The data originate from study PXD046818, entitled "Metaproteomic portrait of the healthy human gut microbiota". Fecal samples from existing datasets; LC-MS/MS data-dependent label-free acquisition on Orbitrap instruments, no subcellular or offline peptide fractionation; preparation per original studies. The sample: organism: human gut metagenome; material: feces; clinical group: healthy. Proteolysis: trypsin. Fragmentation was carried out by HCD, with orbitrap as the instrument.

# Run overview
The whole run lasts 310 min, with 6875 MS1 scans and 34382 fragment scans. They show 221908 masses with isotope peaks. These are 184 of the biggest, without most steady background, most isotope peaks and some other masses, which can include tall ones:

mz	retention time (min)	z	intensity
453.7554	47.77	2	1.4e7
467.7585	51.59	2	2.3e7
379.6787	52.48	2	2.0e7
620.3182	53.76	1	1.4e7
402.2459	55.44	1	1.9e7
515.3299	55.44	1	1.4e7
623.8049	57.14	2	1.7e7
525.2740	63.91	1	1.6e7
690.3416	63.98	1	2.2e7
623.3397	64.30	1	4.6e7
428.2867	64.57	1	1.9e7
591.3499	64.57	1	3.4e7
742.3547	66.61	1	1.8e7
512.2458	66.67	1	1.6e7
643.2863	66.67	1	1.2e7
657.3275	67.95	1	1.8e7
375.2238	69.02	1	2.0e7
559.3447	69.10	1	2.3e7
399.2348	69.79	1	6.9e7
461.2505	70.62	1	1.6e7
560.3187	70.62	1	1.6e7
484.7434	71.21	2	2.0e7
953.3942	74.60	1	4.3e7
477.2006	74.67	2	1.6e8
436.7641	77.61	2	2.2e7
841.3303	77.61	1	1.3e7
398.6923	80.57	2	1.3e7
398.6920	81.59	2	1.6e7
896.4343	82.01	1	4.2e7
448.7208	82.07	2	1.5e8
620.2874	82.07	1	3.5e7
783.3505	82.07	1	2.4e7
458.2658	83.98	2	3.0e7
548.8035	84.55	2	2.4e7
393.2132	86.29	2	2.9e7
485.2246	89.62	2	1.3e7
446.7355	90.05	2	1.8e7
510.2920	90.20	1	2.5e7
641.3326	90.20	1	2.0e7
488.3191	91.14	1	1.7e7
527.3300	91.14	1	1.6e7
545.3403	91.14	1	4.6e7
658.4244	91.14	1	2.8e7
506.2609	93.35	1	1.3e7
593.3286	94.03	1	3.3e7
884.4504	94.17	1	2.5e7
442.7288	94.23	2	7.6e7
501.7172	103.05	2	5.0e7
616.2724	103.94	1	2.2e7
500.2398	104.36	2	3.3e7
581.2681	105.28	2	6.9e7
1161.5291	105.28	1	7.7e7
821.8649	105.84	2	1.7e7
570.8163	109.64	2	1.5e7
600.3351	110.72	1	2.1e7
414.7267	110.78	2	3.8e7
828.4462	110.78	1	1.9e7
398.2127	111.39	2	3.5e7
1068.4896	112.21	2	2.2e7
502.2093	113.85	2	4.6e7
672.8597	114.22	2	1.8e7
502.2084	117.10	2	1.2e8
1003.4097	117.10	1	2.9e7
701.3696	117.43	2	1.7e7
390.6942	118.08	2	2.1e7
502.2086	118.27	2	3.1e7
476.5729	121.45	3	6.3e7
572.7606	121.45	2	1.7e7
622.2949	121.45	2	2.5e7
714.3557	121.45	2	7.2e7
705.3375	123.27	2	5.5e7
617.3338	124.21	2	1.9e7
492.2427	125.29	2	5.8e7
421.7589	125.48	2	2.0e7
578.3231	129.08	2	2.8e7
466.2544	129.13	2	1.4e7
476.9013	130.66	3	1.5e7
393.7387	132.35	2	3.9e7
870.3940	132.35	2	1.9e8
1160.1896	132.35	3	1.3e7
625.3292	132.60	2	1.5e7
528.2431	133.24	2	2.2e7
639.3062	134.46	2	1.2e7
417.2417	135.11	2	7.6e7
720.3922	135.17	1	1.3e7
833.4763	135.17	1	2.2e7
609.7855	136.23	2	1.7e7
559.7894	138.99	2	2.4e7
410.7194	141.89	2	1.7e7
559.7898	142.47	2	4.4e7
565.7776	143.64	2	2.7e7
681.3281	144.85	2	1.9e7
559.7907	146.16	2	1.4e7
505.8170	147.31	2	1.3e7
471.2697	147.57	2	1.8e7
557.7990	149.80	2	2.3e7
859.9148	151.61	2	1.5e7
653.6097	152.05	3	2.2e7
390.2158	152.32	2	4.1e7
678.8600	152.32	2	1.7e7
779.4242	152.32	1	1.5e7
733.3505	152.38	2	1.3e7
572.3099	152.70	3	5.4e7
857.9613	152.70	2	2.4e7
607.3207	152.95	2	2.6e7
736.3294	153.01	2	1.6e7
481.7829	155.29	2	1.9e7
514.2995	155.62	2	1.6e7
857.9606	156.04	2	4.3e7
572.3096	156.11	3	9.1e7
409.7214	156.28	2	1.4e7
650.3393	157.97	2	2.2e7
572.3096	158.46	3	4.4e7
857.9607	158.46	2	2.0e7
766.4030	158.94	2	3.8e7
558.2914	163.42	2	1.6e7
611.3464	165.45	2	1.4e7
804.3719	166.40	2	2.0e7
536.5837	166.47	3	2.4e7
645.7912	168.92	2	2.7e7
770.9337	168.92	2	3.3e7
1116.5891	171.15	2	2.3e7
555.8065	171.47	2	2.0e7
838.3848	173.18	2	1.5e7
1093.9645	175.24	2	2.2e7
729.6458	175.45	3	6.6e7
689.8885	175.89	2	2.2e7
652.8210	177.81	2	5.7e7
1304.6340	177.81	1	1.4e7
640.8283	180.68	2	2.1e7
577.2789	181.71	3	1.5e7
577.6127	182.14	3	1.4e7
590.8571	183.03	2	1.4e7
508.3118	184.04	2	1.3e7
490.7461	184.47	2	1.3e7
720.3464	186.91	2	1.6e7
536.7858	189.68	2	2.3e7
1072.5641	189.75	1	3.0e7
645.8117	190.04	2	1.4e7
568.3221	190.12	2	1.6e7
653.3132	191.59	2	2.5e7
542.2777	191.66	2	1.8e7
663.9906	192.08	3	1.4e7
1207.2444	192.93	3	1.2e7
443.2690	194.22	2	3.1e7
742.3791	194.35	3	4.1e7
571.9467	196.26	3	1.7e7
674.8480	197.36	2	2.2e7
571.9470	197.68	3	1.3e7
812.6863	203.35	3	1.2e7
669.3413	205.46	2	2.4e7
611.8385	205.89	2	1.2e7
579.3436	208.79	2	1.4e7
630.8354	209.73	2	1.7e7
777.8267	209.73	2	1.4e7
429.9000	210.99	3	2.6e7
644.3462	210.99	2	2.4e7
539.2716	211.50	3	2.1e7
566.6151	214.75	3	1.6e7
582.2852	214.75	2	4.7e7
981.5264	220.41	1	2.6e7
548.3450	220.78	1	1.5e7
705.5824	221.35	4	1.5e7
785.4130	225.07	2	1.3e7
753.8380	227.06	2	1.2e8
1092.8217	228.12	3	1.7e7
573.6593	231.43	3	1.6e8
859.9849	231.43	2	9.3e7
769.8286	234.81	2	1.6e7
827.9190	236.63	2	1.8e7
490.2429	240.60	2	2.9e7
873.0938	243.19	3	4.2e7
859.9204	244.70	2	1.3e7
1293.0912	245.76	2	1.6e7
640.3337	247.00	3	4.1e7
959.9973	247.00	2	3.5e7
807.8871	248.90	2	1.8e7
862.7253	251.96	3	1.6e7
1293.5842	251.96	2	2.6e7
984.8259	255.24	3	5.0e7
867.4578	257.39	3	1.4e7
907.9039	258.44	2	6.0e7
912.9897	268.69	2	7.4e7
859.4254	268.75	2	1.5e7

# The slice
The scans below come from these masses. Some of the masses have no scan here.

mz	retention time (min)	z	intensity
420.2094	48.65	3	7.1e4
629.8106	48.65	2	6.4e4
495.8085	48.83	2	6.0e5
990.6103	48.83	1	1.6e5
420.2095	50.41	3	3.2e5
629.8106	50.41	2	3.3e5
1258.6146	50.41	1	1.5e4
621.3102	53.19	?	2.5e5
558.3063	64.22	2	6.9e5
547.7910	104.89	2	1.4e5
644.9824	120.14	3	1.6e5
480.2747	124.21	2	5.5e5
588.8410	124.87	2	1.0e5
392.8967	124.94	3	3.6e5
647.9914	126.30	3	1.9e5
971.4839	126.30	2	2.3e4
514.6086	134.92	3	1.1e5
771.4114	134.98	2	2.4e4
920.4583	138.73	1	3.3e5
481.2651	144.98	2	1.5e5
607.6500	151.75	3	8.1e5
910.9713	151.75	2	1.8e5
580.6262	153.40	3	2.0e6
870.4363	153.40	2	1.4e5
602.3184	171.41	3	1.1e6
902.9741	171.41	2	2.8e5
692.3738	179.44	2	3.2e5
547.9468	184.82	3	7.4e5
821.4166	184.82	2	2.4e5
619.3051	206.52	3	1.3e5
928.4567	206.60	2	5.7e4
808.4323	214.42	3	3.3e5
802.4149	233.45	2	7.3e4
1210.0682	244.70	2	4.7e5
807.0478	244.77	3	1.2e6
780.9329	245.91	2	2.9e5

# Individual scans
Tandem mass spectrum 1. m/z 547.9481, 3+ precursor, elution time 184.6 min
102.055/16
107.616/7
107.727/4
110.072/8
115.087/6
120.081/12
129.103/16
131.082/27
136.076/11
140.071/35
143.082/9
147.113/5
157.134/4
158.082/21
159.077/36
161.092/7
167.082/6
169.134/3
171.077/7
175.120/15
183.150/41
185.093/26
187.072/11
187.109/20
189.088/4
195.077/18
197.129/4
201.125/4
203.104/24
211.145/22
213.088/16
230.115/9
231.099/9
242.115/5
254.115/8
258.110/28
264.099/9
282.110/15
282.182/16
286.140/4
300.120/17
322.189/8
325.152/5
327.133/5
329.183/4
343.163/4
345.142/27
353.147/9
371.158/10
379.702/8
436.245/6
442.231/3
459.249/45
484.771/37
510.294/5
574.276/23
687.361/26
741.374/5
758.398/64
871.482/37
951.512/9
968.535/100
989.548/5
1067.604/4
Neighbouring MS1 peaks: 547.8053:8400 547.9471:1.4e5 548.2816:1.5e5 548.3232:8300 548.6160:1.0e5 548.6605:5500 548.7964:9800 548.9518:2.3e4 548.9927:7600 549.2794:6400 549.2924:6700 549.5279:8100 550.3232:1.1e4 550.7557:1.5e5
Annotated peaks: 175.120 -> y1 +R; 322.189 -> y2 +F; 459.249 -> y3 +H; 574.276 -> y4 +D; 687.361 -> y5 +I; 758.398 -> y6 +A; 379.702 -> y6²⁺; 871.482 -> y7 +L; 436.245 -> y7²⁺; 968.535 -> y8 +P; 484.771 -> y8²⁺; 1067.604 -> y9 +V; 231.099 -> b2 +ET; 741.374 -> y6-NH3; 951.512 -> y8-NH3; 213.088 -> b2-H2O; 300.120 -> b3-H2O; 371.158 -> b4-H2O; 102.055 -> a1; 203.104 -> a2; 115.087 -> internal AA-CO; 131.082 -> internal SA-CO; 143.082 -> internal AA; 159.077 -> internal SA; 161.092 -> internal TS-CO; 169.134 -> internal VP-CO; 171.077 -> internal TS-H2O; 183.150 -> internal PL-CO; 187.072 -> internal AD; 189.088 -> internal TS; 197.129 -> internal VP; 211.145 -> internal PL; 230.115 -> internal SAA; 258.110 -> internal AAD; 282.182 -> internal PLA; 286.140 -> internal ADV; 345.142 -> internal SAAD; 510.294 -> internal PLAID; 110.072 -> imm. H; 120.081 -> imm. F
Candidate peptides:
* ETSAADVPLAIDHFR [0.99]

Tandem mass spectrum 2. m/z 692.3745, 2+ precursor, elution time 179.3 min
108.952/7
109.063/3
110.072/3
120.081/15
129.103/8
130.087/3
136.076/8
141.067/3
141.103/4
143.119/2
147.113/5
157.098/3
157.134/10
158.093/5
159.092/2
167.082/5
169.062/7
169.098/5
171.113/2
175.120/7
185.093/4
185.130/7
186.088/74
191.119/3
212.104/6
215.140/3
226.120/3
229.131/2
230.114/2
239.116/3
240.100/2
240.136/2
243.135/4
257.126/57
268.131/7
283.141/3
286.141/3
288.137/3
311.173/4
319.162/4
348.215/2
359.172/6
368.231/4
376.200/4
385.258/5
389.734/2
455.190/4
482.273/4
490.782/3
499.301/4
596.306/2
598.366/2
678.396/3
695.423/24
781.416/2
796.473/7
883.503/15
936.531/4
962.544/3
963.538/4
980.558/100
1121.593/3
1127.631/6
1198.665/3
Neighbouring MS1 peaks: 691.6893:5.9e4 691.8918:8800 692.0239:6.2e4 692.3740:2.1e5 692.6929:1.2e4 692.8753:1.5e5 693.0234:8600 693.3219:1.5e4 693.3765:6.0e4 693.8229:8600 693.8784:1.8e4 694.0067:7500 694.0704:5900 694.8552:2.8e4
Annotated peaks: 175.120 -> y1 +R; 385.258 -> y3 +PL; 499.301 -> y4 +N; 598.366 -> y5 +V; 695.423 -> y6 +P; 348.215 -> y6²⁺; 796.473 -> y7 +T; 883.503 -> y8 +S; 980.558 -> y9 +P; 490.782 -> y9²⁺; 1127.631 -> y10 +F; 1198.665 -> y11 +A; 186.088 -> b2 +AN; 257.126 -> b3 +A; 368.231 -> y3-NH3; 482.273 -> y4-NH3; 678.396 -> y6-NH3; 389.734 -> y7-H2O²⁺; 962.544 -> y9-H2O; 963.538 -> y9-NH3; 169.062 -> b2-NH3; 239.116 -> b3-H2O; 240.100 -> b3-NH3; 158.093 -> a2; 229.131 -> a3; 157.098 -> internal PS-CO; 167.082 -> internal PS-H2O; 185.093 -> internal PS; 212.104 -> internal NP; 268.131 -> internal PST-H2O; 286.141 -> internal PST; 311.173 -> internal PVN; 596.306 -> internal PSTPVN; 120.081 -> imm. F
Candidate peptides:
* ANAFPSTPVNPLR [0.99]

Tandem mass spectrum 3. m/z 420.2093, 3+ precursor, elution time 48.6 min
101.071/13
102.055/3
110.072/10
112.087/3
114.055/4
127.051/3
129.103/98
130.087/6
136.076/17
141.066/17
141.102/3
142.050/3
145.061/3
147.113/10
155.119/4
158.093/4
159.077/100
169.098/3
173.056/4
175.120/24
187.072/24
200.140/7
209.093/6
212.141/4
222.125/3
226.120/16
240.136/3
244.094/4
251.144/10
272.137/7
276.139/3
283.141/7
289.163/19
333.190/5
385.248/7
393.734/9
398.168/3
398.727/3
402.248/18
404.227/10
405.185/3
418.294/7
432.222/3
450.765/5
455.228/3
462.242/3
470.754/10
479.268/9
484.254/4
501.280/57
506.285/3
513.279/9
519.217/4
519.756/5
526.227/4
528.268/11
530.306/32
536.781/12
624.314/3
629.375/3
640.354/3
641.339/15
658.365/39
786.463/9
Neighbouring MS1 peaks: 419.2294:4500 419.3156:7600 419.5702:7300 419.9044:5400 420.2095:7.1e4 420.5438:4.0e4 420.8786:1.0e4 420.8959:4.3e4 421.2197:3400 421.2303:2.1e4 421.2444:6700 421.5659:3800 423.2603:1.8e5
Annotated peaks: 175.120 -> y1 +R; 289.163 -> y2 +N; 402.248 -> y3 +I; 530.306 -> y4 +Q; 658.365 -> y5 +Q; 786.463 -> y6 +K; 393.734 -> y6²⁺; 479.268 -> y8²⁺ +GN; 536.781 -> y9²⁺ +N[Deamidated]; 187.072 -> b2 +DA; 158.093 -> y1-NH3; 272.137 -> y2-NH3; 513.279 -> y4-NH3; 641.339 -> y5-NH3; 470.754 -> y8-NH3²⁺; 528.268 -> y9-NH3²⁺; 159.077 -> a2; 145.061 -> internal N[Deamidated]G-CO; 173.056 -> internal N[Deamidated]G; 244.094 -> internal AN[Deamidated]G; 484.254 -> internal QQIN; 101.071 -> imm. Q; 112.087 -> imm. R-NH3
Candidate peptides:
* DAN[Deamidated]GNKQQINR [0.99]

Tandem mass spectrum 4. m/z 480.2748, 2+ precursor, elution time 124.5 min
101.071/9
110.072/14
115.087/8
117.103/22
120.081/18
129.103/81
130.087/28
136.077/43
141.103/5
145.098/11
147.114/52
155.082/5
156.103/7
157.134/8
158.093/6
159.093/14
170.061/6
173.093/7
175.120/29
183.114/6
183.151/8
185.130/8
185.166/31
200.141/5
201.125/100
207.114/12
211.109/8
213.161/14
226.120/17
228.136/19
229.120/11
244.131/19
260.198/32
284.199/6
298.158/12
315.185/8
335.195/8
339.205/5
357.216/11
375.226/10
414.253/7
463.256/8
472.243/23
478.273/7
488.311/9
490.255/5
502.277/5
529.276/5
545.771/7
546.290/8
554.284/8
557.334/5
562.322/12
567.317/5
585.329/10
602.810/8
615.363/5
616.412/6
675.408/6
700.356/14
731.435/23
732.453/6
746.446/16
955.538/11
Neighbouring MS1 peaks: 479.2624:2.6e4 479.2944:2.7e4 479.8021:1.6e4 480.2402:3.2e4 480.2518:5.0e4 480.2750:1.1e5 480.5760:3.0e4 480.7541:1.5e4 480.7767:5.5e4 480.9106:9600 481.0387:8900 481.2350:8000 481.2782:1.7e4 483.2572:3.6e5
Annotated peaks: 147.114 -> y1 +K; 260.198 -> y2 +I; 375.226 -> y3 +D; 488.311 -> y4 +L; 616.412 -> y5 +K; 731.435 -> y6 +D; 229.120 -> b2 +DI; 472.243 -> b4 +DK; 585.329 -> b5 +L; 700.356 -> b6 +D; 129.103 -> y1-H2O; 130.087 -> y1-NH3; 357.216 -> y3-H2O; 414.253 -> y7-NH3²⁺; 211.109 -> b2-H2O; 567.317 -> b5-H2O; 201.125 -> a2; 557.334 -> a5
Candidate peptides:
* DIDKLDIK [0.99]

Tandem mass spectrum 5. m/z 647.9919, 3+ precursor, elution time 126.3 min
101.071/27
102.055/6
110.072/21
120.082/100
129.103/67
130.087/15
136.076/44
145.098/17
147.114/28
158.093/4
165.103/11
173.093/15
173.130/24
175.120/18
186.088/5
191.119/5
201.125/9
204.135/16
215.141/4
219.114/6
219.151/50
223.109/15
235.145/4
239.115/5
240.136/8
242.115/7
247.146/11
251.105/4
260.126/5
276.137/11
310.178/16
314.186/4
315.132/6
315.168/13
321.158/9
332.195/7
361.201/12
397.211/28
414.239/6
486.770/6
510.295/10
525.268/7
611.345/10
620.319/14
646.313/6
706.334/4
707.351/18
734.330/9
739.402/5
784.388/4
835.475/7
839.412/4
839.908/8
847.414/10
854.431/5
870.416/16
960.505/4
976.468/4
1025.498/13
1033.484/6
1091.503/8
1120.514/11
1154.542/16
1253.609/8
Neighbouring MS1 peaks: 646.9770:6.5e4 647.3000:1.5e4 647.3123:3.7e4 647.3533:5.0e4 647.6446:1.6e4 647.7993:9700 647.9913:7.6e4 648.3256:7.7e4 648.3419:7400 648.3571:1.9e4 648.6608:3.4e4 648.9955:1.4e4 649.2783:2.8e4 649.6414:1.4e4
Annotated peaks: 147.114 -> y1 +K; 310.178 -> y2 +Y; 397.211 -> y3 +S; 510.295 -> y4 +I; 611.345 -> y5 +T; 739.402 -> y6 +Q; 854.431 -> y7 +D; 1025.498 -> y9 +GN; 1154.542 -> y10 +E; 1253.609 -> y11 +V; 784.388 -> y14²⁺ +GEK; 247.146 -> b2 +VF; 129.103 -> y1-H2O; 130.087 -> y1-NH3; 361.201 -> y6-H2O²⁺; 839.412 -> y15-H2O²⁺; 839.908 -> y15-NH3²⁺; 219.151 -> a2; 158.093 -> internal QG-CO; 173.130 -> internal IS-CO; 186.088 -> internal QG; 201.125 -> internal IS; 215.141 -> internal TI; 223.109 -> internal SY-CO; 251.105 -> internal SY; 276.137 -> internal FQ; 315.132 -> internal QGE; 315.168 -> internal GEK; 414.239 -> internal GEKV; 101.071 -> imm. Q; 102.055 -> imm. E; 120.082 -> imm. F; 136.076 -> imm. Y
Candidate peptides:
* VFQGEKVEGNDQTISYK [0.99]

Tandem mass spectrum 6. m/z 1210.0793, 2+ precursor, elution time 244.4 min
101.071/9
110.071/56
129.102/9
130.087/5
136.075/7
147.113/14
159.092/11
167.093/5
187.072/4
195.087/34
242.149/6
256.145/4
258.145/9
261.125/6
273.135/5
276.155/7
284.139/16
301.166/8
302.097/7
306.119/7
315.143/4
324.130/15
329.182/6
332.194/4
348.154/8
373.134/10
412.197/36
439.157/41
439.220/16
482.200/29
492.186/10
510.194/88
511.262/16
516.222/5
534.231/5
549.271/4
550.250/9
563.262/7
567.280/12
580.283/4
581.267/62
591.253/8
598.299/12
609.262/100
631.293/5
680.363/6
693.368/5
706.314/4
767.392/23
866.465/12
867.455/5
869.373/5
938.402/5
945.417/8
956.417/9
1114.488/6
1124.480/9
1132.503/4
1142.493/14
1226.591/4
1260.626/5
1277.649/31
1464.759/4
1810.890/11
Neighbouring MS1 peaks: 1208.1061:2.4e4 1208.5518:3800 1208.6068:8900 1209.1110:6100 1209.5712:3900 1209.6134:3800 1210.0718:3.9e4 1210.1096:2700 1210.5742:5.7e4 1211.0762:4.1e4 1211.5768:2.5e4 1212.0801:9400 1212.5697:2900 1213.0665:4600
Annotated peaks: 147.113 -> y1 +K; 276.155 -> y2 +E; 439.220 -> y3 +Y; 567.280 -> y4 +Q; 680.363 -> y5 +L; 767.392 -> y6 +S; 866.465 -> y7 +V; 1277.649 -> y10 +PWQ; 1810.890 -> y14; 195.087 -> b2 +HG; 324.130 -> b3 +E; 439.157 -> b4 +D; 510.194 -> b5 +A; 609.262 -> b6 +V; 706.314 -> b7 +P; 869.373 -> b8 +Y; 956.417 -> b9 +S; 1142.493 -> b10 +W; 129.102 -> y1-H2O; 130.087 -> y1-NH3; 258.145 -> y2-H2O; 549.271 -> y4-H2O; 550.250 -> y4-NH3; 1260.626 -> y10-NH3; 306.119 -> b3-H2O; 492.186 -> b5-H2O; 591.253 -> b6-H2O; 938.402 -> b9-H2O; 1124.480 -> b10-H2O; 167.093 -> a2; 482.200 -> a5; 581.267 -> a6; 1114.488 -> a10; 187.072 -> internal GE; 242.149 -> internal LQ; 256.145 -> internal WP-CO; 261.125 -> internal PY; 284.139 -> internal WP; 302.097 -> internal GED; 315.143 -> internal WQ; 329.182 -> internal SLQ; 348.154 -> internal PYS; 373.134 -> internal GEDA; 412.197 -> internal PWQ; 534.231 -> internal PYSW; 598.299 -> internal PWQVS; 101.071 -> imm. Q; 110.071 -> imm. H; 136.075 -> imm. Y; 159.092 -> imm. W
Candidate peptides:
* HGEDAVPYSWPWQVSLQYEK [0.99]

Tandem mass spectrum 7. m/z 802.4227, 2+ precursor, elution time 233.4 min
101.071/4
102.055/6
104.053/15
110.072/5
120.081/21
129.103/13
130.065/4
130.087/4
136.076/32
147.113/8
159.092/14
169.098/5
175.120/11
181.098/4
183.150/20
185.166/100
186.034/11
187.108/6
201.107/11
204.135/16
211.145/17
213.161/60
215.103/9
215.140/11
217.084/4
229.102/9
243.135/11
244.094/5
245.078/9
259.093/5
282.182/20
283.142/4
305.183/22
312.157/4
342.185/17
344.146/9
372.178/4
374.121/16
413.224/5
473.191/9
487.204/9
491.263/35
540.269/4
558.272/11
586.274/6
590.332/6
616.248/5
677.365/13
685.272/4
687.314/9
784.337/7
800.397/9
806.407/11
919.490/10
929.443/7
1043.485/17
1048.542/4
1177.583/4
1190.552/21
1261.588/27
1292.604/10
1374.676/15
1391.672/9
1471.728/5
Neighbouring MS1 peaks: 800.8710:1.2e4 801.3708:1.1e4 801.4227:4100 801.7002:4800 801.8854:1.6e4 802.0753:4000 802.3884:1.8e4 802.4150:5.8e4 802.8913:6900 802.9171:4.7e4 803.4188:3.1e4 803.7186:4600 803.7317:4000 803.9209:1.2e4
Annotated peaks: 147.113 -> y1 +K; 204.135 -> y2 +G; 305.183 -> y3 +T; 491.263 -> y4 +W; 590.332 -> y5 +V; 677.365 -> y6 +S; 806.407 -> y7 +E; 919.490 -> y8 +L; 1048.542 -> y9 +E; 1177.583 -> y10 +E; 1292.604 -> y11 +D; 1391.672 -> y12 +V; 213.161 -> b2 +VI; 129.103 -> y1-H2O; 130.087 -> y1-NH3; 187.108 -> y2-NH3; 185.166 -> a2; 215.103 -> internal VD; 215.140 -> internal EL-CO; 217.084 -> internal ES; 243.135 -> internal EL; 245.078 -> internal DE; 259.093 -> internal EE; 344.146 -> internal VDE; 372.178 -> internal EEL; 374.121 -> internal DEE; 473.191 -> internal VDEE; 487.204 -> internal DEEL; 102.055 -> imm. E; 159.092 -> imm. W
Candidate peptides:
* VIVDEELESVWTGK [0.90]

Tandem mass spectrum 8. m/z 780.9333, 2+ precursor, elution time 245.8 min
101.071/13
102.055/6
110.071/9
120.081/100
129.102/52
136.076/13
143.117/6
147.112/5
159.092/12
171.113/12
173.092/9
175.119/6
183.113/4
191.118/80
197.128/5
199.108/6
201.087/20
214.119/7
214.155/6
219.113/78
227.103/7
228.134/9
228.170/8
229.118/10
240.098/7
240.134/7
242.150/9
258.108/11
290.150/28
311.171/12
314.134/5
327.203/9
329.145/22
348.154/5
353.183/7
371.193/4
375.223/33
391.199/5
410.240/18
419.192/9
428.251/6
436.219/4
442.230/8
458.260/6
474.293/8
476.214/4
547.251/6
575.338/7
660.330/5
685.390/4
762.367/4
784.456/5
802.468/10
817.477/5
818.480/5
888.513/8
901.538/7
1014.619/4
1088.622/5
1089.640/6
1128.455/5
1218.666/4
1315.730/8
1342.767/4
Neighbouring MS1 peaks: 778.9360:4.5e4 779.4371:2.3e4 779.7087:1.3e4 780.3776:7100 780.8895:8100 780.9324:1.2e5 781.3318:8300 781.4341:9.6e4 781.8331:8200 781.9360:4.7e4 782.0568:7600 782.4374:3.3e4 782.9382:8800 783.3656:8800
Annotated peaks: 375.223 -> y3 +KEV; 474.293 -> y4 +V; 575.338 -> y5 +T; 802.468 -> y7 +NL; 901.538 -> y8 +V; 1014.619 -> y9 +L; 1342.767 -> y12 +AEQ; 219.113 -> b2 +AF; 290.150 -> b3 +A; 419.192 -> b4 +E; 547.251 -> b5 +Q; 660.330 -> b6 +L; 229.118 -> y2-H2O; 784.456 -> y7-H2O; 191.118 -> a2; 391.199 -> a4; 173.092 -> internal AE-CO; 201.087 -> internal AE; 214.119 -> internal VN; 214.155 -> internal QL-CO; 228.134 -> internal NL; 228.170 -> internal VK; 240.098 -> internal EQ-H2O; 242.150 -> internal QL; 258.108 -> internal EQ; 327.203 -> internal LVN; 329.145 -> internal AEQ; 348.154 -> internal FAE; 353.183 -> internal EQL-H2O; 371.193 -> internal EQL; 428.251 -> internal VNLT; 442.230 -> internal AEQL; 458.260 -> internal TVKE; 476.214 -> internal FAEQ; 101.071 -> imm. Q; 102.055 -> imm. E; 120.081 -> imm. F
Candidate peptides:
* AFAEQLVNLTVKEV [0.99]

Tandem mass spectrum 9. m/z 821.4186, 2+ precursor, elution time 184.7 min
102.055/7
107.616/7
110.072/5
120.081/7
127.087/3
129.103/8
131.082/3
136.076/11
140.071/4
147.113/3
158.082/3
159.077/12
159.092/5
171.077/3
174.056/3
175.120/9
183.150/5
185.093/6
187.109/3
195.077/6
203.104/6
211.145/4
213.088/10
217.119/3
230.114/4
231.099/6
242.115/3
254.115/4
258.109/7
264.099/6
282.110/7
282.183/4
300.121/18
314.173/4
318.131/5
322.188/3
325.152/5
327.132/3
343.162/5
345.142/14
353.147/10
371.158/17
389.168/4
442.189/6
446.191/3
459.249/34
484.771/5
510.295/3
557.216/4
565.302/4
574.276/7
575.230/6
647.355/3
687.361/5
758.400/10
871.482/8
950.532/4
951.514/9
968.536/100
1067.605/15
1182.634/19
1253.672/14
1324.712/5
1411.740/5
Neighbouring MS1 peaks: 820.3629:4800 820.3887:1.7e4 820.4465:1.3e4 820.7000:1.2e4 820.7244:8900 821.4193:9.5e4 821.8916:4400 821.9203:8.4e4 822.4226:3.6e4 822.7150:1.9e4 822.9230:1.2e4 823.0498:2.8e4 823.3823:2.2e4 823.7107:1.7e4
The same neutral mass as scan 1, at another charge and at about the same time. The peaks in common include that scan's y3, y4, y5, y6, y7, y8, y8²⁺ and y9.
Annotated peaks: 175.120 -> y1 +R; 322.188 -> y2 +F; 459.249 -> y3 +H; 574.276 -> y4 +D; 687.361 -> y5 +I; 758.400 -> y6 +A; 871.482 -> y7 +L; 968.536 -> y8 +P; 484.771 -> y8²⁺; 1067.605 -> y9 +V; 1182.634 -> y10 +D; 1253.672 -> y11 +A; 1324.712 -> y12 +A; 1411.740 -> y13 +S; 231.099 -> b2 +ET; 318.131 -> b3 +S; 389.168 -> b4 +A; 575.230 -> b6 +AD; 950.532 -> y8-H2O; 951.514 -> y8-NH3; 213.088 -> b2-H2O; 300.121 -> b3-H2O; 371.158 -> b4-H2O; 102.055 -> a1; 203.104 -> a2; 131.082 -> internal SA-CO; 159.077 -> internal SA; 183.150 -> internal PL-CO; 211.145 -> internal PL; 230.114 -> internal SAA; 258.109 -> internal AAD; 282.183 -> internal PLA; 345.142 -> internal SAAD; 510.295 -> internal PLAID; 647.355 -> internal PLAIDH; 110.072 -> imm. H; 120.081 -> imm. F
Candidate peptides:
* ETSAADVPLAIDHFR [0.99]

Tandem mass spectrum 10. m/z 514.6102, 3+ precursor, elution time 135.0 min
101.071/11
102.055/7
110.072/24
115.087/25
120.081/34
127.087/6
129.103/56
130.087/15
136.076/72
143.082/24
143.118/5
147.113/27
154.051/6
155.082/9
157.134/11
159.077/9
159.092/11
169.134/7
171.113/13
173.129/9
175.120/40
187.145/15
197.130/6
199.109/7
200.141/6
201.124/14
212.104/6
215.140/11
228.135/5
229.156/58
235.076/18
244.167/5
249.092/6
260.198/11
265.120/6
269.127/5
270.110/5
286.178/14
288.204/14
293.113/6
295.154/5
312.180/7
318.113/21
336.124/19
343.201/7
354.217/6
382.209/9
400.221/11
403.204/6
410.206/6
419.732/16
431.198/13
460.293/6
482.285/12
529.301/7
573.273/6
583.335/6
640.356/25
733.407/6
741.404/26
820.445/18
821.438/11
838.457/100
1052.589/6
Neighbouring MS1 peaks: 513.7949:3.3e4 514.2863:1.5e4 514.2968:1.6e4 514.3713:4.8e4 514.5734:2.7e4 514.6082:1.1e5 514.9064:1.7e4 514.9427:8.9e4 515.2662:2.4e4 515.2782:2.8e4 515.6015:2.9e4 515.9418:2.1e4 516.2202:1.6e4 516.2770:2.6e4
Annotated peaks: 175.120 -> y1 +R; 312.180 -> y2 +H; 482.285 -> y4 +GI; 583.335 -> y5 +T; 640.356 -> y6 +G; 741.404 -> y7 +T; 838.457 -> y8 +P; 419.732 -> y8²⁺; 1052.589 -> y10 +TI; 143.082 -> b2 +AA; 343.201 -> b4 +LS; 295.154 -> y2-NH3; 820.445 -> y8-H2O; 821.438 -> y8-NH3; 573.273 -> b6-H2O; 115.087 -> a2; 318.113 -> internal SM[Oxidation]T-H2O; 336.124 -> internal SM[Oxidation]T; 110.072 -> imm. H
Candidate peptides:
* AALSM[Oxidation]TIPTGTGIHR [0.99]

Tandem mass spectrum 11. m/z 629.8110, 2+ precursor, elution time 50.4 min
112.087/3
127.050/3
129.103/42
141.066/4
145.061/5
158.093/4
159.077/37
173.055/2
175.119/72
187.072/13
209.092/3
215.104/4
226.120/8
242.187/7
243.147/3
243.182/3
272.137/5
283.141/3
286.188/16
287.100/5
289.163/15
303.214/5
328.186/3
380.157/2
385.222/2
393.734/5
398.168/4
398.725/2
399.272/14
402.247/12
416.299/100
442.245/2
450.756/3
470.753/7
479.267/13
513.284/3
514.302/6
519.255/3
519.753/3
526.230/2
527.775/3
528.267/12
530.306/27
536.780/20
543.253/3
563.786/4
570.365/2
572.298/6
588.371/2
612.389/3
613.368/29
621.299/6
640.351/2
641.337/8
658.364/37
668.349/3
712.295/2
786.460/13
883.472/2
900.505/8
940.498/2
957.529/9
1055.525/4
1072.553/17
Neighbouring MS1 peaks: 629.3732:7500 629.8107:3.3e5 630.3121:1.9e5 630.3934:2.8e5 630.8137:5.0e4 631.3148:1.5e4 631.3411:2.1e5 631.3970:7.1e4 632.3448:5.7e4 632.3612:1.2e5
Same neutral mass as scan 3, at another charge, but 2 min later. The peaks in common include scan 3's y2, y3, y4, y5, y6, y6²⁺, y8²⁺ and y9²⁺.
Annotated peaks: 175.119 -> y1 +R; 289.163 -> y2 +N; 402.247 -> y3 +I; 530.306 -> y4 +Q; 658.364 -> y5 +Q; 786.460 -> y6 +K; 393.734 -> y6²⁺; 900.505 -> y7 +N; 450.756 -> y7²⁺; 957.529 -> y8 +G; 479.267 -> y8²⁺; 1072.553 -> y9 +N[Deamidated]; 536.780 -> y9²⁺; 572.298 -> y10²⁺ +A; 187.072 -> b2 +DA; 158.093 -> y1-NH3; 272.137 -> y2-NH3; 385.222 -> y3-NH3; 513.284 -> y4-NH3; 641.337 -> y5-NH3; 883.472 -> y7-NH3; 442.245 -> y7-NH3²⁺; 940.498 -> y8-NH3; 470.753 -> y8-NH3²⁺; 1055.525 -> y9-NH3; 528.267 -> y9-NH3²⁺; 563.786 -> y10-NH3²⁺; 712.295 -> b7-NH3; 159.077 -> a2; 621.299 -> precursor-NH3²⁺; 145.061 -> internal N[Deamidated]G-CO; 173.055 -> internal N[Deamidated]G; 243.147 -> internal NK; 287.100 -> internal N[Deamidated]GN; 112.087 -> imm. R-NH3
Candidate peptides:
* DAN[Deamidated]GNKQQINR [0.99]

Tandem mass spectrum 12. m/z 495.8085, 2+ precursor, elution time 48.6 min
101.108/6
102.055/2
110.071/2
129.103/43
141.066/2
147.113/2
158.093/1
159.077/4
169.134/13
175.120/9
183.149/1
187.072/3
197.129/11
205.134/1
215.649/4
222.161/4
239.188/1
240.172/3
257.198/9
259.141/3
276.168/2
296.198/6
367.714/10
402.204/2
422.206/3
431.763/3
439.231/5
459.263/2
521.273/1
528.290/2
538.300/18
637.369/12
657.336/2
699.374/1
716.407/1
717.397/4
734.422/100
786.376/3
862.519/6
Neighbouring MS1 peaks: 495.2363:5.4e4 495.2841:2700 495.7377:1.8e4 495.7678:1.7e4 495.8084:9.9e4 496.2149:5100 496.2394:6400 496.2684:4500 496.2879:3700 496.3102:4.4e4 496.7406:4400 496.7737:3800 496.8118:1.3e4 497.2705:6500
Annotated peaks: 175.120 -> y1 +R; 276.168 -> y2 +T; 439.231 -> y3 +Y; 538.300 -> y4 +V; 637.369 -> y5 +V; 734.422 -> y6 +P; 367.714 -> y6²⁺; 862.519 -> y7 +K; 431.763 -> y7²⁺; 257.198 -> b2 +KK; 158.093 -> y1-NH3; 259.141 -> y2-NH3; 422.206 -> y3-NH3; 521.273 -> y4-NH3; 716.407 -> y6-H2O; 717.397 -> y6-NH3; 239.188 -> b2-H2O; 240.172 -> b2-NH3; 101.108 -> a1; 169.134 -> internal PV-CO; 197.129 -> internal PV; 296.198 -> internal PVV; 459.263 -> internal PVVY
Candidate peptides:
* KKPVVYTR [0.99]

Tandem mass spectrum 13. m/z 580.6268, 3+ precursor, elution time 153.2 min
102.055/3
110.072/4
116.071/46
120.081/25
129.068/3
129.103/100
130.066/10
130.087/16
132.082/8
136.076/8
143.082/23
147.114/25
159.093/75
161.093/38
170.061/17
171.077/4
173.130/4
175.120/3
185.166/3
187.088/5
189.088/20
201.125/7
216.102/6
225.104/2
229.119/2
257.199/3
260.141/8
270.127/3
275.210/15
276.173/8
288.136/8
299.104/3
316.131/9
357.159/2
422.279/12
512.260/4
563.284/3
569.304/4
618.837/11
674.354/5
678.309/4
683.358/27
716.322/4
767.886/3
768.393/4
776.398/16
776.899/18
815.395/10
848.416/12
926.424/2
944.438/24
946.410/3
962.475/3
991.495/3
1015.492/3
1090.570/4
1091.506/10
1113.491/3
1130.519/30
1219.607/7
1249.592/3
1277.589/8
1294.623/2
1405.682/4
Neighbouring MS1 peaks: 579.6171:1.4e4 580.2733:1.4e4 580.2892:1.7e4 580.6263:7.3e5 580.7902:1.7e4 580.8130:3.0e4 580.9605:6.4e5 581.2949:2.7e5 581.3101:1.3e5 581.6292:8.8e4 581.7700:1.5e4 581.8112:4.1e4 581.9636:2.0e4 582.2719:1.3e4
Annotated peaks: 147.114 -> y1 +K; 275.210 -> y2 +K; 422.279 -> y3 +F; 569.304 -> y9²⁺; 618.837 -> y10²⁺ +V; 683.358 -> y11²⁺ +E; 776.398 -> y12²⁺ +W; 189.088 -> b2 +ST; 129.103 -> y1-H2O; 130.087 -> y1-NH3; 257.199 -> y2-H2O; 674.354 -> y11-H2O²⁺; 767.886 -> y12-NH3²⁺; 171.077 -> b2-H2O; 357.159 -> b3-H2O; 161.093 -> a2; 102.055 -> imm. E; 120.081 -> imm. F; 159.093 -> imm. W; 768.393 -> y12-NH3²⁺ 13C; 776.899 -> y12²⁺ 13C
Candidate peptides:
* STWEVIRDSEDFKK [0.99]

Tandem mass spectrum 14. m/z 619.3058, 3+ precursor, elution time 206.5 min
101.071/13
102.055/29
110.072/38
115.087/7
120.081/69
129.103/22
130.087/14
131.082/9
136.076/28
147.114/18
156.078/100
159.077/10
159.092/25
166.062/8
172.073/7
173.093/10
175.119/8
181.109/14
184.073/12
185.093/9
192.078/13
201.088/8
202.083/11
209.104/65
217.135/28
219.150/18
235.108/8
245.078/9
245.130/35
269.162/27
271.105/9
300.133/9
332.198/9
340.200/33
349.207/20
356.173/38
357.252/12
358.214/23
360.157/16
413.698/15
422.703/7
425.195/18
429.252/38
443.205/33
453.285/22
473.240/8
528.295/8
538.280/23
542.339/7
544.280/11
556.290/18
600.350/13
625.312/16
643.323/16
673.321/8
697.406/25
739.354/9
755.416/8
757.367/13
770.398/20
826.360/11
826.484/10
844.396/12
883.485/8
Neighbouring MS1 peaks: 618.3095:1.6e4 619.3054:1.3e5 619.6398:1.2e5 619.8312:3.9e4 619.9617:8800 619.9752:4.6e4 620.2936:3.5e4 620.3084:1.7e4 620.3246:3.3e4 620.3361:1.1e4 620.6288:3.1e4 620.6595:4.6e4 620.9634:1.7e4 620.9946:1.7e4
Annotated peaks: 156.078 -> y1 +H; 269.162 -> y2 +I; 340.200 -> y3 +A; 453.285 -> y4 +I; 600.350 -> y5 +F; 697.406 -> y6 +P; 349.207 -> y6²⁺; 209.104 -> b2 +AH; 356.173 -> b3 +F; 443.205 -> b4 +S; 556.290 -> b5 +I; 643.323 -> b6 +S; 757.367 -> b7 +N; 844.396 -> b8 +S; 422.703 -> b8²⁺; 425.195 -> b4-H2O; 538.280 -> b5-H2O; 625.312 -> b6-H2O; 739.354 -> b7-H2O; 413.698 -> b8-H2O²⁺; 181.109 -> a2; 528.295 -> a5; 131.082 -> internal SA-CO; 159.077 -> internal SA; 173.093 -> internal AE-CO; 184.073 -> internal SN-H2O; 201.088 -> internal AE; 202.083 -> internal SN; 217.135 -> internal PF-CO; 235.108 -> internal FS; 245.078 -> internal ED; 245.130 -> internal PF; 332.198 -> internal FIA; 358.214 -> internal PFI; 360.157 -> internal DPF; 429.252 -> internal PFIA; 473.240 -> internal DPFI; 542.339 -> internal PFIAI; 102.055 -> imm. E; 110.072 -> imm. H; 120.081 -> imm. F
Candidate peptides:
* AHFSISNSAEDPFIAIH [0.99]

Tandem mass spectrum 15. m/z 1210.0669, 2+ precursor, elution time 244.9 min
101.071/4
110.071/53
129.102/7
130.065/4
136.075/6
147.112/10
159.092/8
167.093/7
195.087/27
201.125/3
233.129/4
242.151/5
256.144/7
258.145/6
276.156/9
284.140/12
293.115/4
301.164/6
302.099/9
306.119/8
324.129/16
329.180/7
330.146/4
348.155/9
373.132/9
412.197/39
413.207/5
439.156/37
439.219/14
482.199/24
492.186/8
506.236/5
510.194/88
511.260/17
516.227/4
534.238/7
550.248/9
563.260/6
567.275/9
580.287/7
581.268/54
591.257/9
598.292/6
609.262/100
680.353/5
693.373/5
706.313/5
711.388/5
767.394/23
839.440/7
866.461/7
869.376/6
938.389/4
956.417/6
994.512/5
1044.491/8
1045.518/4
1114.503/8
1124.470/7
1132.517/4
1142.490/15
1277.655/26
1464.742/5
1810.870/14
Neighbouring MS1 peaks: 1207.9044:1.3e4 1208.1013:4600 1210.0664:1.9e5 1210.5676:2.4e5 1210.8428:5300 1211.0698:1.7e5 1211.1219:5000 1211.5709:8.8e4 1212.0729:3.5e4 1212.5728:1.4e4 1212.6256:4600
The same precursor as scan 6 and at about the same time. Recurring here: scan 6's y2, y3, y4, y5, y6, y7, y10 and y14.
Annotated peaks: 147.112 -> y1 +K; 276.156 -> y2 +E; 439.219 -> y3 +Y; 567.275 -> y4 +Q; 680.353 -> y5 +L; 767.394 -> y6 +S; 866.461 -> y7 +V; 994.512 -> y8 +Q; 1277.655 -> y10 +PW; 1810.870 -> y14; 195.087 -> b2 +HG; 324.129 -> b3 +E; 439.156 -> b4 +D; 510.194 -> b5 +A; 609.262 -> b6 +V; 706.313 -> b7 +P; 869.376 -> b8 +Y; 956.417 -> b9 +S; 1142.490 -> b10 +W; 129.102 -> y1-H2O; 258.145 -> y2-H2O; 550.248 -> y4-NH3; 306.119 -> b3-H2O; 492.186 -> b5-H2O; 591.257 -> b6-H2O; 938.389 -> b9-H2O; 1124.470 -> b10-H2O; 167.093 -> a2; 482.199 -> a5; 581.268 -> a6; 201.125 -> internal SL; 242.151 -> internal LQ; 256.144 -> internal WP-CO; 284.140 -> internal WP; 293.115 -> internal YE; 302.099 -> internal GED; 329.180 -> internal SLQ; 330.146 -> internal PYS-H2O; 348.155 -> internal PYS; 373.132 -> internal GEDA; 412.197 -> internal PWQ; 101.071 -> imm. Q; 110.071 -> imm. H; 136.075 -> imm. Y; 159.092 -> imm. W
Candidate peptides:
* HGEDAVPYSWPWQVSLQYEK [0.99]

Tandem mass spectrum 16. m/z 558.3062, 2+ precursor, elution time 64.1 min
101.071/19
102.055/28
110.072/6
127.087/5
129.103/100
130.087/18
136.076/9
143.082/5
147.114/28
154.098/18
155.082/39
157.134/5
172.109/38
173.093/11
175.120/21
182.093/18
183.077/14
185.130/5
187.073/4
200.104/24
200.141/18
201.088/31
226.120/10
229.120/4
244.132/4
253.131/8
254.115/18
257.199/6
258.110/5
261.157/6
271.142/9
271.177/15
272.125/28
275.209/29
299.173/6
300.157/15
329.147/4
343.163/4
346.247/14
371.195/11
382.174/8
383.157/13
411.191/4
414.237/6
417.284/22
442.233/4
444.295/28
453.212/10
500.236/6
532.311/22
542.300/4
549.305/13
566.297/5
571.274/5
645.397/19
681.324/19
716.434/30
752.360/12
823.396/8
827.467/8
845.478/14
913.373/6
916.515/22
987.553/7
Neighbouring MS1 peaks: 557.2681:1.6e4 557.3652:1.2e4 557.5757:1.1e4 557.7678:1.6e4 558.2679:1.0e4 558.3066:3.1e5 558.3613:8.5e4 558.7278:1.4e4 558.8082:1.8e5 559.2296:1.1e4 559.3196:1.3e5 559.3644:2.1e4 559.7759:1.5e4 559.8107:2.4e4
Annotated peaks: 147.114 -> y1 +K; 275.209 -> y2 +K; 346.247 -> y3 +A; 417.284 -> y4 +A; 532.311 -> y5 +D; 645.397 -> y6 +L; 716.434 -> y7 +A; 845.478 -> y8 +E; 916.515 -> y9 +A; 987.553 -> y10 +A; 200.104 -> b2 +QA; 271.142 -> b3 +A; 129.103 -> y1-H2O; 130.087 -> y1-NH3; 257.199 -> y2-H2O; 827.467 -> y8-H2O; 414.237 -> y8-H2O²⁺; 182.093 -> b2-H2O; 183.077 -> b2-NH3; 253.131 -> b3-H2O; 254.115 -> b3-NH3; 382.174 -> b4-H2O; 383.157 -> b4-NH3; 453.212 -> b5-H2O; 566.297 -> b6-H2O; 681.324 -> b7-H2O; 752.360 -> b8-H2O; 823.396 -> b9-H2O; 101.071 -> a1; 172.109 -> a2; 549.305 -> precursor-H2O²⁺; 143.082 -> internal AA; 157.134 -> internal AL-CO; 173.093 -> internal AE-CO; 185.130 -> internal AL; 187.073 -> internal DA; 200.141 -> internal AK; 201.088 -> internal AE; 229.120 -> internal LD; 258.110 -> internal DAA; 271.177 -> internal AAK; 272.125 -> internal AAE; 300.157 -> internal ALD; 343.163 -> internal AAEA; 371.195 -> internal ALDA; 102.055 -> imm. E
Candidate peptides:
* QAAEALDAAKK [0.99]

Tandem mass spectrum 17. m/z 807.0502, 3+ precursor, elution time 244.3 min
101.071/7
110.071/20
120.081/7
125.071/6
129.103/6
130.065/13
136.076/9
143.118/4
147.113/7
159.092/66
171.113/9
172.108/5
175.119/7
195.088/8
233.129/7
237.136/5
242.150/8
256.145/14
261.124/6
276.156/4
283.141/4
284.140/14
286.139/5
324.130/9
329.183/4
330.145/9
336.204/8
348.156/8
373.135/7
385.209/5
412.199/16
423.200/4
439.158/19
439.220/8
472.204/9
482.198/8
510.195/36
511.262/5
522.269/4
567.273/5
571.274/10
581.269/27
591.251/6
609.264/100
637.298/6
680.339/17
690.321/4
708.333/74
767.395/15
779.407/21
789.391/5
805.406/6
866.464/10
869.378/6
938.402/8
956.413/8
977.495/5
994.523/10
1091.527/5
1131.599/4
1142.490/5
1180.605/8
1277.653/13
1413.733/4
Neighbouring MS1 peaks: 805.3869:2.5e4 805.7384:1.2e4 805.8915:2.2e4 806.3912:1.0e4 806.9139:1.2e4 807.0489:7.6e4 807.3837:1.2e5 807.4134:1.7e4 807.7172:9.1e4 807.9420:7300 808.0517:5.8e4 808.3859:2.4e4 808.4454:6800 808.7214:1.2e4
The same neutral mass as scan 15, in a different charge state. The peaks in common include scan 15's y1, y2, y3, y4, y6, y7, y8 and y10.
Annotated peaks: 147.113 -> y1 +K; 276.156 -> y2 +E; 439.220 -> y3 +Y; 567.273 -> y4 +Q; 284.140 -> y4²⁺; 767.395 -> y6 +SL; 866.464 -> y7 +V; 994.523 -> y8 +Q; 1180.605 -> y9 +W; 1277.653 -> y10 +P; 195.088 -> b2 +HG; 324.130 -> b3 +E; 439.158 -> b4 +D; 510.195 -> b5 +A; 609.264 -> b6 +V; 869.378 -> b8 +PY; 956.413 -> b9 +S; 1142.490 -> b10 +W; 129.103 -> y1-H2O; 977.495 -> y8-NH3; 591.251 -> b6-H2O; 938.402 -> b9-H2O; 482.198 -> a5; 581.269 -> a6; 143.118 -> internal AV-CO; 171.113 -> internal AV; 233.129 -> internal PY-CO; 242.150 -> internal LQ; 261.124 -> internal PY; 286.139 -> internal DAV; 329.183 -> internal SLQ; 330.145 -> internal PYS-H2O; 348.156 -> internal PYS; 373.135 -> internal GEDA; 412.199 -> internal PWQ; 101.071 -> imm. Q; 110.071 -> imm. H; 136.076 -> imm. Y; 159.092 -> imm. W
Candidate peptides:
* HGEDAVPYSWPWQVSLQYEK [0.99]

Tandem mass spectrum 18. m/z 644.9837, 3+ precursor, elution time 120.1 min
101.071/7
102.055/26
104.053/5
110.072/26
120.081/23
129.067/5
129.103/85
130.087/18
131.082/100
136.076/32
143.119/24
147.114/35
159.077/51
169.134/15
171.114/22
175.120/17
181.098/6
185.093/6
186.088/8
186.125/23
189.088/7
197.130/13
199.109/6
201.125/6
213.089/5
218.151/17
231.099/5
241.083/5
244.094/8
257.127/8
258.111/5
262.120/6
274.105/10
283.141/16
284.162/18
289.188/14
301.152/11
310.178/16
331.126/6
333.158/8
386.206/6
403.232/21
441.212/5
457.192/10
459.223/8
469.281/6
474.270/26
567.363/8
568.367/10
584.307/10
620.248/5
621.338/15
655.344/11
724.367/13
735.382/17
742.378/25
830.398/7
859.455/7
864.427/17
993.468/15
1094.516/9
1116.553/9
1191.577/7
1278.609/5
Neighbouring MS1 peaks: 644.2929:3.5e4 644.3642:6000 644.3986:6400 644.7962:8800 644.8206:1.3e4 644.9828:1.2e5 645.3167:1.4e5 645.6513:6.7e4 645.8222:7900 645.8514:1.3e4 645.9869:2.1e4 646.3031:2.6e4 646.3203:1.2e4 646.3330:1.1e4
Annotated peaks: 147.114 -> y1 +K; 218.151 -> y2 +A; 289.188 -> y3 +A; 403.232 -> y4 +N; 474.270 -> y5 +A; 621.338 -> y6 +F; 735.382 -> y7 +N; 864.427 -> y8 +E; 993.468 -> y9 +E; 1094.516 -> y10 +T; 1191.577 -> y11 +P; 1278.609 -> y12 +S; 159.077 -> b2 +SA; 274.105 -> b3 +D; 331.126 -> b4 +G; 459.223 -> b5 +K; 655.344 -> b7 +PV; 742.378 -> b8 +S; 129.103 -> y1-H2O; 130.087 -> y1-NH3; 201.125 -> y2-NH3; 386.206 -> y4-NH3; 441.212 -> b5-H2O; 724.367 -> b8-H2O; 131.082 -> a2; 169.134 -> internal PV-CO; 171.114 -> internal PT-CO; 181.098 -> internal PT-H2O; 185.093 -> internal SP; 186.088 -> internal AN; 186.125 -> internal GK; 197.130 -> internal PV; 199.109 -> internal PT; 213.089 -> internal TE-H2O; 231.099 -> internal TE; 244.094 -> internal EN; 257.127 -> internal ANA; 262.120 -> internal NF; 284.162 -> internal PVS; 301.152 -> internal DGK; 333.158 -> internal NFA; 457.192 -> internal PTEE; 102.055 -> imm. E; 120.081 -> imm. F
Candidate peptides:
* SADGKPVSPTEENFANAAK [0.99]

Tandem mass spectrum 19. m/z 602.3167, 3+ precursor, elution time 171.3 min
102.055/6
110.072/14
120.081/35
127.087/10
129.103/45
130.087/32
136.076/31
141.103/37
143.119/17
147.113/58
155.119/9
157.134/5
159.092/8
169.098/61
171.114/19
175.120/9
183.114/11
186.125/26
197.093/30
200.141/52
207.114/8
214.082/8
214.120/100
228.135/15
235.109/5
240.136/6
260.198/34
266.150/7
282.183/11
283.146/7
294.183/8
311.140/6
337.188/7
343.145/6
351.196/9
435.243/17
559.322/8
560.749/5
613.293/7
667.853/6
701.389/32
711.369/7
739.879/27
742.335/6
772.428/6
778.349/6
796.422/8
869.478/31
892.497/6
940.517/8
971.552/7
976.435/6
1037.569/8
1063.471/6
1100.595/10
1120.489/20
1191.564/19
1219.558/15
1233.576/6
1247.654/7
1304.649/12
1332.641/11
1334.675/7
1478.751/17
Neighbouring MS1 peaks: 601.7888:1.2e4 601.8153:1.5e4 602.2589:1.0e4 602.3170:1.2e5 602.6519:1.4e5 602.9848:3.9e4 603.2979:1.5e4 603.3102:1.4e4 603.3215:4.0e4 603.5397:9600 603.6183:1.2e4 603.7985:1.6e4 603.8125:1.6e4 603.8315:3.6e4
Annotated peaks: 147.113 -> y1 +K; 260.198 -> y2 +L; 971.552 -> y8; 1100.595 -> y9 +E; 1247.654 -> y10 +F; 667.853 -> y11²⁺ +S; 711.369 -> y12²⁺ +S; 1478.751 -> y13 +G; 739.879 -> y13²⁺; 796.422 -> y14²⁺ +I; 214.120 -> b2 +VN; 1332.641 -> b12; 129.103 -> y1-H2O; 130.087 -> y1-NH3; 197.093 -> b2-NH3; 186.125 -> a2; 1304.649 -> a12; 143.119 -> internal IG-CO; 171.114 -> internal IG; 200.141 -> internal NI-CO; 207.114 -> internal SF-CO; 228.135 -> internal NI; 235.109 -> internal SF; 343.145 -> internal PMN; 102.055 -> imm. E; 120.081 -> imm. F
Candidate peptides:
* VNIGSSFENRPMNVLK [0.99]

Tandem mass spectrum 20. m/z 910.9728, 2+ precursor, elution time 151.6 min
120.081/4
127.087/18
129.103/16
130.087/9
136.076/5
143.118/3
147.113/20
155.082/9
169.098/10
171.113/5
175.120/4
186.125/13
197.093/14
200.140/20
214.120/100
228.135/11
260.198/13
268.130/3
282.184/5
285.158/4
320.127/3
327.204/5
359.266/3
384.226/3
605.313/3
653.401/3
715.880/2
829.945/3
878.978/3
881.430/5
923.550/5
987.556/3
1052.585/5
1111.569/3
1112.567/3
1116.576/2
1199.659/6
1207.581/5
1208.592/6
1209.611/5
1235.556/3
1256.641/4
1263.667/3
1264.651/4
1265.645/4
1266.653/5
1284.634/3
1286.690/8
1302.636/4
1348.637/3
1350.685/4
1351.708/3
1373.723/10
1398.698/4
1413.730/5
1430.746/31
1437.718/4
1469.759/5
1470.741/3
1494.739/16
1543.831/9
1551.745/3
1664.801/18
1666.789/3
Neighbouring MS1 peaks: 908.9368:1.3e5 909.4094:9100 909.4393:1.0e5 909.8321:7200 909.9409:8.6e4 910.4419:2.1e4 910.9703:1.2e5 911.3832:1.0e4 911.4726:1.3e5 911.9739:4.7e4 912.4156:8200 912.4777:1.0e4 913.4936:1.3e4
Against scan 19, this peptide measures about 16.00 Da heavier. Recurring here: that scan's b2, y1 and y2. Shifted by that mass: scan 19's b12 to 1348.637, y10 to 1263.667, y13 to 1494.739.
Annotated peaks: 147.113 -> y1 +K; 260.198 -> y2 +L; 359.266 -> y3 +V; 1263.667 -> y10; 1350.685 -> y11 +S; 1437.718 -> y12 +S; 1494.739 -> y13 +G; 214.120 -> b2 +VN; 327.204 -> b3 +I; 384.226 -> b4 +G; 1348.637 -> b12; 129.103 -> y1-H2O; 130.087 -> y1-NH3; 653.401 -> y6-CH4SO; 923.550 -> y8-CH4SO; 1052.585 -> y9-CH4SO; 1199.659 -> y10-CH4SO; 1286.690 -> y11-CH4SO; 1373.723 -> y12-CH4SO; 1430.746 -> y13-CH4SO; 1543.831 -> y14-CH4SO; 197.093 -> b2-NH3; 1284.634 -> b12-CH4SO; 186.125 -> a2; 878.978 -> precursor-CH4SO²⁺; 143.118 -> internal IG-CO; 171.113 -> internal IG; 200.140 -> internal NI-CO; 228.135 -> internal NI; 285.158 -> internal NIG; 120.081 -> imm. F
Candidate peptides:
* VNIGSSFENRPM[Oxidation]NVLK [0.99]

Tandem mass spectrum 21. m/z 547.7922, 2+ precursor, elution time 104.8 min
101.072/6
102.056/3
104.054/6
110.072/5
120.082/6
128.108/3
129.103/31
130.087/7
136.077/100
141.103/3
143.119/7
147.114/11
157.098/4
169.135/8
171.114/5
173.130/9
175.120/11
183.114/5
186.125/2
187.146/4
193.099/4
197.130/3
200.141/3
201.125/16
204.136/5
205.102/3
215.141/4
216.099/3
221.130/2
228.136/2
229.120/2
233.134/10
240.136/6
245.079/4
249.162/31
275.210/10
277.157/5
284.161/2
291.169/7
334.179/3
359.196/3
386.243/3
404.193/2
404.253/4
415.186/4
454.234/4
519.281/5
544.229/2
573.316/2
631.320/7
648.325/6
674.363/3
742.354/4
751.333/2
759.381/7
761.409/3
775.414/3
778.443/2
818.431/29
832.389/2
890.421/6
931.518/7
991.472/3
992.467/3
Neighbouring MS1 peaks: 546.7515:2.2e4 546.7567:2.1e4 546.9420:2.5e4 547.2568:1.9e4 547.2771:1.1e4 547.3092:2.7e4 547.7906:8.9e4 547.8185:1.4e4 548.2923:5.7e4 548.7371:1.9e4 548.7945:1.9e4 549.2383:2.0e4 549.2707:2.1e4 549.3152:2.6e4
Annotated peaks: 147.114 -> y1 +K; 275.210 -> y2 +K; 404.253 -> y3 +E; 519.281 -> y4 +D; 648.325 -> y5 +E; 761.409 -> y6 +L; 818.431 -> y7 +G; 931.518 -> y8 +L; 277.157 -> b2 +YL; 334.179 -> b3 +G; 129.103 -> y1-H2O; 130.087 -> y1-NH3; 386.243 -> y3-H2O; 249.162 -> a2; 143.119 -> internal LG-CO; 171.114 -> internal LG; 245.079 -> internal ED; 415.186 -> internal GLED; 102.056 -> imm. E; 136.077 -> imm. Y
Candidate peptides:
* YLGLEDEKK [0.99]

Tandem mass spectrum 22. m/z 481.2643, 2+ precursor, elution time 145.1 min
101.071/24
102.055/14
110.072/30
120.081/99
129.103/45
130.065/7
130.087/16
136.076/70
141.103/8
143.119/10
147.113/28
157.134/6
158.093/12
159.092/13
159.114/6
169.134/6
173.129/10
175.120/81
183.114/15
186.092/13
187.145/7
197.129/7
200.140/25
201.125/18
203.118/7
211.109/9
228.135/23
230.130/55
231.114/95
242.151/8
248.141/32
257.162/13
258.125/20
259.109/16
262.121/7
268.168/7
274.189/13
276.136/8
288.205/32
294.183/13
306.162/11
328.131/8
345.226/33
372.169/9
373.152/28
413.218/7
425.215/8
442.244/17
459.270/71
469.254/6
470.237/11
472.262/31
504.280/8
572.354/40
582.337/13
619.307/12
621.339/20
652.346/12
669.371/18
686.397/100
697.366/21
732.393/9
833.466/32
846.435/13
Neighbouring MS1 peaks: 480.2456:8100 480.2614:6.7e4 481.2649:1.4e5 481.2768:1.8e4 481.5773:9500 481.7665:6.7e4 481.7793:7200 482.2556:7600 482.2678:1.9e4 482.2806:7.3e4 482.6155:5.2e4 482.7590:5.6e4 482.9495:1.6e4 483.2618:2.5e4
Annotated peaks: 175.120 -> y1 +R; 274.189 -> y2 +V; 345.226 -> y3 +A; 459.270 -> y4 +N; 572.354 -> y5 +L; 686.397 -> y6 +N; 833.466 -> y7 +F; 276.136 -> b2 +QF; 158.093 -> y1-NH3; 257.162 -> y2-NH3; 442.244 -> y4-NH3; 669.371 -> y6-NH3; 258.125 -> b2-H2O; 259.109 -> b2-NH3; 372.169 -> b3-H2O; 373.152 -> b3-NH3; 101.071 -> a1; 248.141 -> a2; 472.262 -> precursor-H2O²⁺; 200.140 -> internal NL-CO; 228.135 -> internal NL; 262.121 -> internal FN; 413.218 -> internal NLNA; 120.081 -> imm. F
Candidate peptides:
* QFNLNAVR [0.99]

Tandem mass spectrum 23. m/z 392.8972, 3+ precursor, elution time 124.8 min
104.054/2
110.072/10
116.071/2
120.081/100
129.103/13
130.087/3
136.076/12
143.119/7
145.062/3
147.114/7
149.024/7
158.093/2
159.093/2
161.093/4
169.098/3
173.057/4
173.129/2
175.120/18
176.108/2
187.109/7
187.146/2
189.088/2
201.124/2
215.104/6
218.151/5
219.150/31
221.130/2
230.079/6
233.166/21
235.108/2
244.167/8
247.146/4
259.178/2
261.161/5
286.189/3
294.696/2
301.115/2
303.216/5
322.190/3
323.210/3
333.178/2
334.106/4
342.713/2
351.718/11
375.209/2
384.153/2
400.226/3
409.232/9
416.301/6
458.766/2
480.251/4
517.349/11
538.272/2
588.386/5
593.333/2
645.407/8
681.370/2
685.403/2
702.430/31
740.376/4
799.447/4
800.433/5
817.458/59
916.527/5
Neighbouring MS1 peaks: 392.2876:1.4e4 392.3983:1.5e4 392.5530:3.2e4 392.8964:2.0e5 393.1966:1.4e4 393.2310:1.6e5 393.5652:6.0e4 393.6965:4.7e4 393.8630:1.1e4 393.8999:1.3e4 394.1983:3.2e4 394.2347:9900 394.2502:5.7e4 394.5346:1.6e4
Annotated peaks: 175.120 -> y1 +R; 303.216 -> y2 +K; 416.301 -> y3 +L; 517.349 -> y4 +T; 259.178 -> y4²⁺; 588.386 -> y5 +A; 294.696 -> y5²⁺; 645.407 -> y6 +G; 323.210 -> y6²⁺; 702.430 -> y7 +G; 351.718 -> y7²⁺; 817.458 -> y8 +D; 409.232 -> y8²⁺; 916.527 -> y9 +V; 458.766 -> y9²⁺; 261.161 -> b2 +IF; 158.093 -> y1-NH3; 286.189 -> y2-NH3; 685.403 -> y7-NH3; 342.713 -> y7-H2O²⁺; 799.447 -> y8-H2O; 800.433 -> y8-NH3; 400.226 -> y8-H2O²⁺; 233.166 -> a2; 145.062 -> internal DG-CO; 173.057 -> internal DG; 187.109 -> internal VD-CO; 215.104 -> internal VD; 219.150 -> internal FV-CO; 230.079 -> internal DGG; 247.146 -> internal FV; 301.115 -> internal DGGA; 120.081 -> imm. F
Candidate peptides:
* IFVDGGATLKR [0.99]

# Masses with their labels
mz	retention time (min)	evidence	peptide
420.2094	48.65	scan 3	DAN[Deamidated]GNKQQINR
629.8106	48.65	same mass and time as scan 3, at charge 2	DAN[Deamidated]GNKQQINR
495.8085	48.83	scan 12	KKPVVYTR
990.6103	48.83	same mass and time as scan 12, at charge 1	KKPVVYTR
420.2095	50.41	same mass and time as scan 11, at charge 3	DAN[Deamidated]GNKQQINR
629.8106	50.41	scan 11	DAN[Deamidated]GNKQQINR
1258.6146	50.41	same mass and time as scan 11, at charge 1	DAN[Deamidated]GNKQQINR
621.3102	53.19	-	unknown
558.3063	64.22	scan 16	QAAEALDAAKK
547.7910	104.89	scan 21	YLGLEDEKK
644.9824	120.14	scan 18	SADGKPVSPTEENFANAAK
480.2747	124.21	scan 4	DIDKLDIK
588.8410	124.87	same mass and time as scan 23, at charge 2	IFVDGGATLKR
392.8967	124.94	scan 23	IFVDGGATLKR
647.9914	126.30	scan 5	VFQGEKVEGNDQTISYK
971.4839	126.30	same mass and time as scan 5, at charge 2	VFQGEKVEGNDQTISYK
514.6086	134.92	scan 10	AALSM[Oxidation]TIPTGTGIHR
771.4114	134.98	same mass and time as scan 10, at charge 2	AALSM[Oxidation]TIPTGTGIHR
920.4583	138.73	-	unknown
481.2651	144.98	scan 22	QFNLNAVR
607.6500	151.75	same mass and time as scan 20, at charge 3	VNIGSSFENRPM[Oxidation]NVLK
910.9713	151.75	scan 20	VNIGSSFENRPM[Oxidation]NVLK
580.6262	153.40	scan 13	STWEVIRDSEDFKK
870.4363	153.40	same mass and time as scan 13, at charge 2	STWEVIRDSEDFKK
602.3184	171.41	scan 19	VNIGSSFENRPMNVLK
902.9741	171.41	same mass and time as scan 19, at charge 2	VNIGSSFENRPMNVLK
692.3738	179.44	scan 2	ANAFPSTPVNPLR
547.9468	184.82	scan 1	ETSAADVPLAIDHFR
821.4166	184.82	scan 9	ETSAADVPLAIDHFR
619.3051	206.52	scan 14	AHFSISNSAEDPFIAIH
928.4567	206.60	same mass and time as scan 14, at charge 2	AHFSISNSAEDPFIAIH
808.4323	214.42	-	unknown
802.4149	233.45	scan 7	VIVDEELESVWTGK
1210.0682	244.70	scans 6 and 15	HGEDAVPYSWPWQVSLQYEK
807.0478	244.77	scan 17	HGEDAVPYSWPWQVSLQYEK
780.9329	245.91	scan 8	AFAEQLVNLTVKEV